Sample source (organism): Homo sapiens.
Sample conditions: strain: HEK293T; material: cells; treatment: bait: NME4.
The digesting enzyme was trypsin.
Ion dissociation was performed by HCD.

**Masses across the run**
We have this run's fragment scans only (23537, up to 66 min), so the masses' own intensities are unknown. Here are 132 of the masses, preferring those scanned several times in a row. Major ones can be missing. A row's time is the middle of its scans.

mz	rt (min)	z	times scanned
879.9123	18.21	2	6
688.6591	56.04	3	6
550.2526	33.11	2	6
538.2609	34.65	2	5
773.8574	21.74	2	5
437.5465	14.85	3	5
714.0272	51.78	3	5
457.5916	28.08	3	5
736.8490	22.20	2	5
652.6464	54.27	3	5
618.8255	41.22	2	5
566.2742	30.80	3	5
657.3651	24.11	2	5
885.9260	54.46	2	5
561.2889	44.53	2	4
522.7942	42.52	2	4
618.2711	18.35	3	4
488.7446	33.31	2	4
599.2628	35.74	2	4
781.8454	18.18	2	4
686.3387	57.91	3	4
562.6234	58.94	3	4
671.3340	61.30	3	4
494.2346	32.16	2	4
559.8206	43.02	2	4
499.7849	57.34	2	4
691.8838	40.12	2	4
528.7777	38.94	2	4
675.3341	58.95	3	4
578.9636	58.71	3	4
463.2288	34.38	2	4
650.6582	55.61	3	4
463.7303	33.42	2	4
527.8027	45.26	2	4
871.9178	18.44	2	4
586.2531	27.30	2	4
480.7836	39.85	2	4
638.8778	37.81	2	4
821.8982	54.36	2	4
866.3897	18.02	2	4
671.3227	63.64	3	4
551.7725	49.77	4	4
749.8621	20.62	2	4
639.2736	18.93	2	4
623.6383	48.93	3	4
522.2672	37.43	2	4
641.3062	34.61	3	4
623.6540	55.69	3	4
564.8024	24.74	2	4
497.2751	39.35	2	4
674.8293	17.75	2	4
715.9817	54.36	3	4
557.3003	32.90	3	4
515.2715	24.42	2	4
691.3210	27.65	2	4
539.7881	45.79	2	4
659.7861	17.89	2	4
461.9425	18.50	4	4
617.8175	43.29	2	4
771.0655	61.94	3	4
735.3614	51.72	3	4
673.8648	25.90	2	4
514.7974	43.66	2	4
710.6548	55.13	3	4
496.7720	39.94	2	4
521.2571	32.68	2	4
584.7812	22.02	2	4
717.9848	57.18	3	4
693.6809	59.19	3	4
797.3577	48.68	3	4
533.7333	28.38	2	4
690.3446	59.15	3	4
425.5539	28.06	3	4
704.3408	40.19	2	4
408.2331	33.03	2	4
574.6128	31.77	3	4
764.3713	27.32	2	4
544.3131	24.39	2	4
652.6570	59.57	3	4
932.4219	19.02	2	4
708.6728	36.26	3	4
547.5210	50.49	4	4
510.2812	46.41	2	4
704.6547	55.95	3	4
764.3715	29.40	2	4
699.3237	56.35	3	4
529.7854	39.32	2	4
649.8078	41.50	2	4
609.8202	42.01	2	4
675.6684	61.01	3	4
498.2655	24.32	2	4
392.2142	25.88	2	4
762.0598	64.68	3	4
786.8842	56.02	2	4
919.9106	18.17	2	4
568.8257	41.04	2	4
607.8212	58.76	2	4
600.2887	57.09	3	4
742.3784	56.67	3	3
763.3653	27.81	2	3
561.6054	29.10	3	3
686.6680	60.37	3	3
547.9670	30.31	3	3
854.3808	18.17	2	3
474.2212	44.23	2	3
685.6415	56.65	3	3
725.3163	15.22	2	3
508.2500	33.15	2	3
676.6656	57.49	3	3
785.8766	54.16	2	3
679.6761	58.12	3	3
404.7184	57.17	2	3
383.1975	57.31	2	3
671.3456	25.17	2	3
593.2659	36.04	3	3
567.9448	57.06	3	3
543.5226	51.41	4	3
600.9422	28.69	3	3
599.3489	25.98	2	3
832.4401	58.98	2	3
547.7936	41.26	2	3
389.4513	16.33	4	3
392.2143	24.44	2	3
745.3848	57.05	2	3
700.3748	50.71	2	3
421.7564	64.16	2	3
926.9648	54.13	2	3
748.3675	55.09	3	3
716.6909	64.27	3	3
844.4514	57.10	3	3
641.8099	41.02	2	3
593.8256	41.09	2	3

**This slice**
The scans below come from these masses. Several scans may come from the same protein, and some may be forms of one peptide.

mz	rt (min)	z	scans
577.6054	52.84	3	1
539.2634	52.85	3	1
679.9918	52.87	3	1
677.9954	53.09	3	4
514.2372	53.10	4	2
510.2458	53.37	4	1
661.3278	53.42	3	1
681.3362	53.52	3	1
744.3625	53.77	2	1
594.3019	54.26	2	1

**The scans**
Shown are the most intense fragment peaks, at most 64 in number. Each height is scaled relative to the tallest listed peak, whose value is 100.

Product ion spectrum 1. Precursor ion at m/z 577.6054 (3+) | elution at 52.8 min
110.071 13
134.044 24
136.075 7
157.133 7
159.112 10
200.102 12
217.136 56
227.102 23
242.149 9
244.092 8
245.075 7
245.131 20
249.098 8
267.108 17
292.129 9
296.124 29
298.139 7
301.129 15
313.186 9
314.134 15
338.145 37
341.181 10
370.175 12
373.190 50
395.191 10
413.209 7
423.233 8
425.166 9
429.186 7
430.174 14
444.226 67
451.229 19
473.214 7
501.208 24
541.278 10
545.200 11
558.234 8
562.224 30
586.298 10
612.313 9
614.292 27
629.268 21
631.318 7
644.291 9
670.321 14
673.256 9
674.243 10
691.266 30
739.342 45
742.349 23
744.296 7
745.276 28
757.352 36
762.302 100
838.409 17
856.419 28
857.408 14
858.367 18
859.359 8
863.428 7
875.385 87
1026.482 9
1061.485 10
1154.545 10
What each peak is: [(134.044, "y1"), (425.166, "y3"), (562.224, "y4"), (691.266, "y5"), (762.302, "y6"), (875.385, "y7"), (1061.485, "y9"), (644.291, "y11^2"), (245.131, "b2"), (373.190, "b3"), (444.226, "b4"), (541.278, "b5"), (670.321, "b6"), (757.352, "b7"), (856.419, "b8"), (244.092, "y2-H2O"), (245.075, "y2-NH3"), (545.200, "y4-NH3"), (673.256, "y5-H2O"), (674.243, "y5-NH3"), (744.296, "y6-H2O"), (745.276, "y6-NH3"), (858.367, "y7-NH3"), (739.342, "b7-H2O"), (838.409, "b8-H2O"), (217.136, "a2"), (200.102, "internal QA"), (227.102, "internal PE"), (242.149, "internal LQ"), (249.098, "internal EH-H2O"), (267.108, "internal EH"), (292.129, "internal YQ"), (296.124, "internal PES-H2O"), (298.139, "internal APE"), (301.129, "internal HY"), (313.186, "internal LQA"), (314.134, "internal PES"), (338.145, "internal AEH"), (429.186, "internal HYQ"), (430.174, "internal EHY"), (451.229, "internal LAEH"), (501.208, "internal AEHY"), (110.071, "immonium H"), (136.075, "immonium Y")]
Match: MLQAPESVLAEHYQD (0.99)

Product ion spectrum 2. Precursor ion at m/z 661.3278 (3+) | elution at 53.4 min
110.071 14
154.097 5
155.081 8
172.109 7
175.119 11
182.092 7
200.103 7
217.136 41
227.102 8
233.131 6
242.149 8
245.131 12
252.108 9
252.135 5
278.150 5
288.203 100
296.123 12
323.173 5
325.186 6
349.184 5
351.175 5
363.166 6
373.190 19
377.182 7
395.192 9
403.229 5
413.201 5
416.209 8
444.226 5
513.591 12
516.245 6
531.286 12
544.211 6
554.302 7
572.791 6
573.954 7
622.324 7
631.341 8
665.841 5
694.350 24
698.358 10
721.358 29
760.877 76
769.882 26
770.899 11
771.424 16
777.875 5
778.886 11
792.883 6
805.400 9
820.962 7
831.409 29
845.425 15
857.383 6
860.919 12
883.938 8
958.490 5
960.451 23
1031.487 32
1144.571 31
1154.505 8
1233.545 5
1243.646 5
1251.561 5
Against scan 1, this peptide measures about 251.17 Da heavier. The peaks in common include scan 1's b2, b3 and b4. Moved by the same mass, divided by the ion's charge: scan 1's y11^2 to 769.882 (y13^2 here).
What each peak is: [(175.119, "y1"), (288.203, "y2"), (403.229, "y3"), (531.286, "y4"), (694.350, "y5"), (831.409, "y6"), (416.209, "y6^2"), (960.451, "y7"), (1031.487, "y8"), (516.245, "y8^2"), (1144.571, "y9"), (572.791, "y9^2"), (1243.646, "y10"), (622.324, "y10^2"), (665.841, "y11^2"), (721.358, "y12^2"), (769.882, "y13^2"), (805.400, "y14^2"), (245.131, "b2"), (373.190, "b3"), (444.226, "b4"), (760.877, "y13-H2O^2"), (860.919, "y15-NH3^2"), (217.136, "a2"), (172.109, "internal QA-CO"), (200.103, "internal QA"), (242.149, "internal LQ"), (296.123, "internal PE[-18.0106]S"), (395.192, "internal PE[-18.0106]SV"), (544.211, "internal HYQD"), (110.071, "immonium H")]
Match: MLQAPE[-18.0106]SVLAEHYQDLR (0.75) or MLQAPES[-18.0106]VLAEHYQDLR (0.10)

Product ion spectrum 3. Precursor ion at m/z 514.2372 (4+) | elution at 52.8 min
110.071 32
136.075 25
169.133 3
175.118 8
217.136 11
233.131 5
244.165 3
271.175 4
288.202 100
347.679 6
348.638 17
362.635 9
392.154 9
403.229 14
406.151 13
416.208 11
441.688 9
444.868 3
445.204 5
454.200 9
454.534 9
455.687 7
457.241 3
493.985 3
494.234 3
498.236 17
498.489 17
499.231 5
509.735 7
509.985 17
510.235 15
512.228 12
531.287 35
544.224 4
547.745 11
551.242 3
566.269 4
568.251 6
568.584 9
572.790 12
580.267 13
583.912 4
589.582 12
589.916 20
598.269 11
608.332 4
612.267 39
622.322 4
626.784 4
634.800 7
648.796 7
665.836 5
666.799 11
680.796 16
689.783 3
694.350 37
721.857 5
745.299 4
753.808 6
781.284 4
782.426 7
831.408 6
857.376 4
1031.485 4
What each peak is: [(175.118, "y1"), (288.202, "y2"), (403.229, "y3"), (531.287, "y4"), (694.350, "y5"), (347.679, "y5^2"), (831.408, "y6"), (416.208, "y6^2"), (1031.485, "y8"), (572.790, "y9^2"), (622.322, "y10^2"), (665.836, "y11^2"), (680.796, "b12^2"), (271.175, "y2-NH3"), (753.808, "b13-NH3^2"), (233.131, "a2"), (498.236, "prec-CH4SO^4"), (509.735, "prec-H2O^4"), (509.985, "prec-NH3^4"), (110.071, "immonium H"), (136.075, "immonium Y"), (498.489, "prec-CH4SO^4+i"), (510.235, "prec-NH3^4+i")]
Match: M[+15.9949]LQAPESVLAEHYQDLR, carrying a calcium ion in place of two protons (+37.947 Da) at an undetermined site (0.85)

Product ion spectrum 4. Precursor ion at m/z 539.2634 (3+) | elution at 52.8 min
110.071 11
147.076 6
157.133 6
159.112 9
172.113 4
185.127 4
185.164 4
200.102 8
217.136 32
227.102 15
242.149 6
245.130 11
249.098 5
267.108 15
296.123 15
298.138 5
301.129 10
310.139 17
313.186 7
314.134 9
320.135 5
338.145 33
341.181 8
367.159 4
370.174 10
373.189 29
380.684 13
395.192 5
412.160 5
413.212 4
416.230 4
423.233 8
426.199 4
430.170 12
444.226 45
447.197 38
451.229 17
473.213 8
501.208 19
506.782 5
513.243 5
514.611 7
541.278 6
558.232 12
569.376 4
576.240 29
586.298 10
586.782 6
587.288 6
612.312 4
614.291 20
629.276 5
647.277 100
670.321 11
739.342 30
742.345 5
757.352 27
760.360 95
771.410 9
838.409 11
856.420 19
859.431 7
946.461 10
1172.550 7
Relative to scan 1, the neutral mass is about 115.03 Da lighter. Shared peaks include that scan's b2, b3, b4, b5, b6, b7 and b8. Shifted by that mass: that scan's y3 to 310.139 (y2 here), y4 to 447.197 (y3 here), y5 to 576.240 (y4 here), y6 to 647.277 (y5 here), y7 to 760.360 (y6 here).
What each peak is: [(147.076, "y1"), (310.139, "y2"), (447.197, "y3"), (576.240, "y4"), (647.277, "y5"), (760.360, "y6"), (380.684, "y6^2"), (859.431, "y7"), (946.461, "y8"), (1172.550, "y10"), (586.782, "y10^2"), (245.130, "b2"), (373.189, "b3"), (444.226, "b4"), (541.278, "b5"), (670.321, "b6"), (757.352, "b7"), (856.420, "b8"), (430.170, "y3-NH3"), (558.232, "y4-H2O"), (742.345, "y6-H2O"), (739.342, "b7-H2O"), (838.409, "b8-H2O"), (217.136, "a2"), (416.230, "a4"), (157.133, "internal LA-CO"), (185.127, "internal LA"), (200.102, "internal QA"), (227.102, "internal PE"), (242.149, "internal LQ"), (249.098, "internal EH-H2O"), (267.108, "internal EH"), (296.123, "internal PES-H2O"), (298.138, "internal APE"), (301.129, "internal HY"), (313.186, "internal LQA"), (314.134, "internal PES"), (320.135, "internal AEH-H2O"), (338.145, "internal AEH"), (426.199, "internal QAPE"), (451.229, "internal LAEH"), (501.208, "internal AEHY"), (110.071, "immonium H"), (587.288, "y10^2+i")]
Match: MLQAPESVLAEHYQ (0.99)

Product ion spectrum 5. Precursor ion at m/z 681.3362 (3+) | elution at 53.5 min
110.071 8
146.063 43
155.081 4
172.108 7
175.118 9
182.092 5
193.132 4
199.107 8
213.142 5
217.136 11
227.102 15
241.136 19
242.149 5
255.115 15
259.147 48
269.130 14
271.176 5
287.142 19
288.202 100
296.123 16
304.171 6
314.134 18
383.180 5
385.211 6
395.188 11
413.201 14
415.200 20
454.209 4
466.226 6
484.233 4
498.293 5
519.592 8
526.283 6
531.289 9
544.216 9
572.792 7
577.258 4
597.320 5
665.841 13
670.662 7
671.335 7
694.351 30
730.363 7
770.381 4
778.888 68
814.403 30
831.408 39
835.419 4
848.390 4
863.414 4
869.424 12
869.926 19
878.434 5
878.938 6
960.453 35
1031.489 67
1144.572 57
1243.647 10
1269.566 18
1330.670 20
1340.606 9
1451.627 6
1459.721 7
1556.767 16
Against scan 3, this peptide measures about 11.93 Da lighter. Shared peaks include that scan's y1, y2, y4, y5, y6, y8, y9^2 and y11^2.
What each peak is: [(175.118, "y1"), (288.202, "y2"), (531.289, "y4"), (694.351, "y5"), (831.408, "y6"), (960.453, "y7"), (1031.489, "y8"), (1144.572, "y9"), (572.792, "y9^2"), (1243.647, "y10"), (1330.670, "y11"), (665.841, "y11^2"), (1459.721, "y12"), (730.363, "y12^2"), (1556.767, "y13"), (778.888, "y13^2"), (814.403, "y14^2"), (878.434, "y15^2"), (287.142, "b2"), (415.200, "b3"), (271.176, "y2-NH3"), (770.381, "y13-NH3^2"), (869.424, "y15-H2O^2"), (869.926, "y15-NH3^2"), (269.130, "b2-H2O"), (146.063, "a1"), (259.147, "a2"), (199.107, "internal PE-CO"), (227.102, "internal PE"), (242.149, "internal LQ"), (296.123, "internal PES-H2O"), (314.134, "internal PES"), (413.201, "internal PESV"), (526.283, "internal PESVL"), (544.216, "internal HYQD"), (597.320, "internal PESVLA"), (110.071, "immonium H"), (878.938, "y15^2+i")]
Match: [+26.0157]-M[+15.9949]LQAPESVLAEHYQDLR (0.75)

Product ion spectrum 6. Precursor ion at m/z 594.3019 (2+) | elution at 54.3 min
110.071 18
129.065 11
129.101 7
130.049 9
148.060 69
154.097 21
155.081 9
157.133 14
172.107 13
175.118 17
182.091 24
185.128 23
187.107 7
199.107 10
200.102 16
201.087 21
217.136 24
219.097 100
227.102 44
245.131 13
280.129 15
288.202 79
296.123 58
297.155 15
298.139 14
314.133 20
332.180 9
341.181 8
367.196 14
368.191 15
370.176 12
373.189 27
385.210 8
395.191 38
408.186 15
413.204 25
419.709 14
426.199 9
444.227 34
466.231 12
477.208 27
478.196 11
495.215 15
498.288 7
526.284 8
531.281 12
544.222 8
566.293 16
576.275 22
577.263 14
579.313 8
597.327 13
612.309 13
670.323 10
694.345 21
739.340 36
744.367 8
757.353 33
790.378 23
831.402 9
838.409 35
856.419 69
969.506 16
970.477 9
Compared with scan 4, the neutral mass is about 428.18 Da lighter. The peaks in common include that scan's b2, b3, b4, b6, b7 and b8. Shifted by that mass: that scan's y4 to 148.060 (y1 here), y5 to 219.097 (y2 here), y6 to 332.180 (y3 here), y10 to 744.367 (y7 here).
What each peak is: [(148.060, "y1"), (219.097, "y2"), (332.180, "y3"), (744.367, "y7"), (245.131, "b2"), (373.189, "b3"), (444.227, "b4"), (670.323, "b6"), (757.353, "b7"), (856.419, "b8"), (969.506, "b9"), (130.049, "y1-H2O"), (201.087, "y2-H2O"), (739.340, "b7-H2O"), (838.409, "b8-H2O"), (217.136, "a2"), (280.129, "internal APE-H2O"), (296.123, "internal PES-H2O"), (297.155, "internal QAP"), (298.139, "internal APE"), (314.133, "internal PES"), (413.204, "internal PESV"), (426.199, "internal QAPE"), (526.284, "internal PESVL")]
Match: MLQAPESVLAE (0.99)

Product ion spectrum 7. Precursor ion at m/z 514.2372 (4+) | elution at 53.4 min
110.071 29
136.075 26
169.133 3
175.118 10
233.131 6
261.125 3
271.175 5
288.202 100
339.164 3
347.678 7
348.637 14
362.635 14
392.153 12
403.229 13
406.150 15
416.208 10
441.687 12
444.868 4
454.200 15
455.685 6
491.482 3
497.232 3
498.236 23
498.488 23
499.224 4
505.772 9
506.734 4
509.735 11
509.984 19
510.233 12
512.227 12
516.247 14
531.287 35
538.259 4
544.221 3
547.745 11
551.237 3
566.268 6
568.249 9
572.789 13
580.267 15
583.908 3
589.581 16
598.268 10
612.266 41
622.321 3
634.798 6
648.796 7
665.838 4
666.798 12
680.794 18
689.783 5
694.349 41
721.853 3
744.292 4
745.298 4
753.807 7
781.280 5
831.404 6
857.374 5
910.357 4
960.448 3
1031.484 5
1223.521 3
Same precursor as scan 3. The peaks in common include that scan's y5, y5^2, y6, y6^2, y8, y9^2, y10^2 and y11^2.
What each peak is: [(175.118, "y1"), (288.202, "y2"), (403.229, "y3"), (531.287, "y4"), (694.349, "y5"), (347.678, "y5^2"), (831.404, "y6"), (416.208, "y6^2"), (960.448, "y7"), (1031.484, "y8"), (516.247, "y8^2"), (572.789, "y9^2"), (622.321, "y10^2"), (665.838, "y11^2"), (261.125, "b2"), (910.357, "b8"), (1223.521, "b11"), (680.794, "b12^2"), (271.175, "y2-NH3"), (339.164, "y5-NH3^2"), (753.807, "b13-NH3^2"), (233.131, "a2"), (498.236, "prec-CH4SO^4"), (509.735, "prec-H2O^4"), (509.984, "prec-NH3^4"), (110.071, "immonium H"), (136.075, "immonium Y"), (498.488, "prec-CH4SO^4+i"), (510.233, "prec-NH3^4+i")]
Match: M[+15.9949]LQAPESVLAEHYQDLR plus a calcium ion in place of two protons (+37.947 Da), site not determined (0.90)

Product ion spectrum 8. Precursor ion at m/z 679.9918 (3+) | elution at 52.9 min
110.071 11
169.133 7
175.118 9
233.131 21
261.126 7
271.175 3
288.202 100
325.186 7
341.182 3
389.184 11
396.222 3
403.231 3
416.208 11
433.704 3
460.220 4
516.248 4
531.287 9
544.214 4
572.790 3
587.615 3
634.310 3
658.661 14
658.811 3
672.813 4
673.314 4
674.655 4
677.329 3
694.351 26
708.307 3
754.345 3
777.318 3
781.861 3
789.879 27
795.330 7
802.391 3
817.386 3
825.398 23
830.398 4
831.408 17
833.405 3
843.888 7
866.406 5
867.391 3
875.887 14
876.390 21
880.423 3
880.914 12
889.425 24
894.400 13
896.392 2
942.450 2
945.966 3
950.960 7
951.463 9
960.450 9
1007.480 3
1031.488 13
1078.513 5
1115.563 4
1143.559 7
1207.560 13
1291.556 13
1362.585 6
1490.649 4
Against scan 3, this peptide measures about 15.97 Da lighter. The peaks in common include scan 3's y2, y3, y4, y5, y6, y6^2, y8 and y9^2. Shifted by that mass, divided by the ion's charge: scan 3's b12^2 to 672.813.
What each peak is: [(175.118, "y1"), (288.202, "y2"), (403.231, "y3"), (531.287, "y4"), (694.351, "y5"), (831.408, "y6"), (416.208, "y6^2"), (960.450, "y7"), (1031.488, "y8"), (516.248, "y8^2"), (572.790, "y9^2"), (789.879, "y13^2"), (825.398, "y14^2"), (889.425, "y15^2"), (945.966, "y16^2"), (261.126, "b2"), (389.184, "b3"), (460.220, "b4"), (795.330, "b7"), (894.400, "b8"), (1007.480, "b9"), (1078.513, "b10"), (1207.560, "b11"), (672.813, "b12^2"), (754.345, "b13^2"), (875.887, "b15^2"), (271.175, "y2-NH3"), (677.329, "y5-NH3"), (880.423, "y15-H2O^2"), (880.914, "y15-NH3^2"), (325.186, "b3-CH4SO"), (396.222, "b4-CH4SO"), (777.318, "b7-H2O"), (830.398, "b8-CH4SO"), (876.390, "b8-H2O"), (1143.559, "b11-CH4SO"), (1490.649, "b13-NH3"), (233.131, "a2"), (866.406, "a8"), (658.661, "prec-CH4SO^3"), (544.214, "internal HYQD"), (110.071, "immonium H"), (673.314, "b12^2+i")]
Match: M[+15.9949]LQAPESVLAEHYQDLR + a sodium ion in place of a proton (+21.982 Da) (site open) (0.90)

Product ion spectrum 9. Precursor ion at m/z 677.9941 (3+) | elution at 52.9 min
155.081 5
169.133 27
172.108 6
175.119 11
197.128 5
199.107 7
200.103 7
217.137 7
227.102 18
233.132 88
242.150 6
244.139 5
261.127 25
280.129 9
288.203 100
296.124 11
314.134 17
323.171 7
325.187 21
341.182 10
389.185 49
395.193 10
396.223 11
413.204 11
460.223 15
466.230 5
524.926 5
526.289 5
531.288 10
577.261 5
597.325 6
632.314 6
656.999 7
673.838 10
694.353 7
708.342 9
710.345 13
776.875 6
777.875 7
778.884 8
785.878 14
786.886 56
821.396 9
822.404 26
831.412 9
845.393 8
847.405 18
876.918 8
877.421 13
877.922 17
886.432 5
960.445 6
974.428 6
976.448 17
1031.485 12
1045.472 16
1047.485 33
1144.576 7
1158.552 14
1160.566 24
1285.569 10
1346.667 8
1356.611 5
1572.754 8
Compared with scan 8, this peptide measures about 5.99 Da lighter. Recurring here: that scan's b2, b3, b4, y1, y2, y4 and y5. Shifted by that mass, divided by the ion's charge: scan 8's y13^2 to 786.886, y14^2 to 822.404, y15^2 to 886.432.
What each peak is: [(175.119, "y1"), (288.203, "y2"), (531.288, "y4"), (694.353, "y5"), (847.405, "y6"), (976.448, "y7"), (1047.485, "y8"), (1160.566, "y9"), (1346.667, "y11"), (673.838, "y11^2"), (1572.754, "y13"), (786.886, "y13^2"), (822.404, "y14^2"), (886.432, "y15^2"), (261.127, "b2"), (389.185, "b3"), (460.223, "b4"), (777.875, "y13-H2O^2"), (877.421, "y15-H2O^2"), (877.922, "y15-NH3^2"), (197.128, "b2-CH4SO"), (325.187, "b3-CH4SO"), (396.223, "b4-CH4SO"), (233.132, "a2"), (172.108, "internal QA-CO"), (199.107, "internal PE-CO"), (200.103, "internal QA"), (227.102, "internal PE"), (242.150, "internal LQ"), (296.124, "internal PES-H2O"), (314.134, "internal PES"), (413.204, "internal PESV"), (526.289, "internal PESVL"), (597.325, "internal PESVLA")]
Match: M[+15.9949]LQAPESVLAEH[+15.9949]YQDLR (0.70)

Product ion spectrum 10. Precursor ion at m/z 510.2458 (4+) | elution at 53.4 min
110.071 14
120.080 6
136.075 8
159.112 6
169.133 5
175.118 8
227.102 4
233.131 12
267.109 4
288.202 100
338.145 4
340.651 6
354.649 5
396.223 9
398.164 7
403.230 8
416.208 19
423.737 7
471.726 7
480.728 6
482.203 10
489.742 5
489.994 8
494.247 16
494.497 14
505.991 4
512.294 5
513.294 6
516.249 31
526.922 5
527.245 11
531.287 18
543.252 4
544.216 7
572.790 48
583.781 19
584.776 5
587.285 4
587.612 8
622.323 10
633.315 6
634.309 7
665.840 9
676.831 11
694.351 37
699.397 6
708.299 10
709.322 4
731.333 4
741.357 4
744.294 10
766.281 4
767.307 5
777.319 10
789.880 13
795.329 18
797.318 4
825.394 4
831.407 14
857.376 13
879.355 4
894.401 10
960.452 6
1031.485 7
The same neutral mass as scan 8, at another charge. Shared peaks include that scan's y6, y6^2, y7, y8, y8^2, y9^2, y13^2 and y14^2.
What each peak is: [(175.118, "y1"), (288.202, "y2"), (403.230, "y3"), (531.287, "y4"), (694.351, "y5"), (831.407, "y6"), (416.208, "y6^2"), (960.452, "y7"), (480.728, "y7^2"), (1031.485, "y8"), (516.249, "y8^2"), (572.790, "y9^2"), (622.323, "y10^2"), (665.840, "y11^2"), (741.357, "y12^2"), (789.880, "y13^2"), (526.922, "y13^3"), (825.394, "y14^2"), (708.299, "b6"), (795.329, "b7"), (894.401, "b8"), (471.726, "y7-H2O^2"), (396.223, "b4-CH4SO"), (731.333, "b7-CH4SO"), (777.319, "b7-H2O"), (233.131, "a2"), (494.247, "prec-CH4SO^4"), (505.991, "prec-NH3^4"), (267.109, "internal EH"), (338.145, "internal AEH"), (544.216, "internal HYQD"), (110.071, "immonium H"), (136.075, "immonium Y"), (494.497, "prec-CH4SO^4+i")]
Match: M[+15.9949]LQAPESVLAEHYQDLR, carrying a sodium ion in place of a proton (+21.982 Da) at an undetermined site (0.90)

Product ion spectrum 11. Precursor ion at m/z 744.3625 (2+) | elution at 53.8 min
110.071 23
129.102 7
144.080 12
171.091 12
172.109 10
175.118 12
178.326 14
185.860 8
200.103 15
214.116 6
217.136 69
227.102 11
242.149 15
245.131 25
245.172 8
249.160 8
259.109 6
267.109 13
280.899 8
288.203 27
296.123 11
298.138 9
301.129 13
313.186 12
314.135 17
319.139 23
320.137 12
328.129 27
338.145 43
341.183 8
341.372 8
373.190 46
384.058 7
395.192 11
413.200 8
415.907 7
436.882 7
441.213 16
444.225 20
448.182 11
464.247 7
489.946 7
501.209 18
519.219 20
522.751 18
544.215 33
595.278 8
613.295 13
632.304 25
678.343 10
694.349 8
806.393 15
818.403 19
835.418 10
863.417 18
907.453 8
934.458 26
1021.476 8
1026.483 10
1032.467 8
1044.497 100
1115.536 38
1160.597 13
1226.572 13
Against scan 4, this peptide measures about 128.06 Da lighter. Shared peaks include scan 4's b2, b3 and b4. Moved by the same mass: that scan's y3 to 319.139 (y2 here), y4 to 448.182 (y3 here), y5 to 519.219 (y4 here), y6 to 632.304 (y5 here), y8 to 818.403 (y7 here).
What each peak is: [(319.139, "y2"), (448.182, "y3"), (519.219, "y4"), (632.304, "y5"), (818.403, "y7"), (1044.497, "y9"), (522.751, "y9^2"), (1115.536, "y10"), (245.131, "b2"), (373.190, "b3"), (444.225, "b4"), (301.129, "y2-H2O"), (501.209, "y4-H2O"), (1026.483, "y9-H2O"), (1226.572, "y11-NH3"), (613.295, "y11-H2O^2"), (217.136, "a2"), (172.109, "internal QA-CO"), (200.103, "internal QA"), (227.102, "internal PE"), (242.149, "internal LQ"), (267.109, "internal EH"), (296.123, "internal PES-H2O"), (298.138, "internal APE"), (313.186, "internal LQA"), (314.135, "internal PES"), (320.137, "internal AEH-H2O"), (338.145, "internal AEH"), (413.200, "internal PESV"), (110.071, "immonium H")]
Match: MLQAPESVLAEHY (0.99)

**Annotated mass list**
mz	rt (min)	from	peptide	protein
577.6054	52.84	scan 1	MLQAPESVLAEHYQD	NME4
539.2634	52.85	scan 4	MLQAPESVLAEHYQ	NME4
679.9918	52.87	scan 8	M[+15.9949]LQAPESVLAEHYQDLR and a sodium ion in place of a proton (+21.982 Da), position not fixed by the fragments	NME4
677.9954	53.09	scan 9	M[+15.9949]LQAPESVLAEH[+15.9949]YQDLR (uncertain)	NME4, if the peptide is right
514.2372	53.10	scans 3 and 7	M[+15.9949]LQAPESVLAEHYQDLR, carrying a calcium ion in place of two protons (+37.947 Da) at an undetermined site	NME4
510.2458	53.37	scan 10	M[+15.9949]LQAPESVLAEHYQDLR with a sodium ion in place of a proton (+21.982 Da); the site is not settled	NME4
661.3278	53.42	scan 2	MLQAPE[-18.0106]SVLAEHYQDLR (site uncertain)	NME4
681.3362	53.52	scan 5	[+26.0157]-M[+15.9949]LQAPESVLAEHYQDLR (uncertain)	NME4, if the peptide is right
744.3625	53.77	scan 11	MLQAPESVLAEHY	NME4
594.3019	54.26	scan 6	MLQAPESVLAE	NME4

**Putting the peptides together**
- Scans 1, 2, 3, 4, 6, 7, 8, 10 and 11: 5 peptides of Nucleoside diphosphate kinase, mitochondrial (NME4, O00746). These scans cover residues 73-89 of its 187 residues. Scans 5 and 9 may belong here too.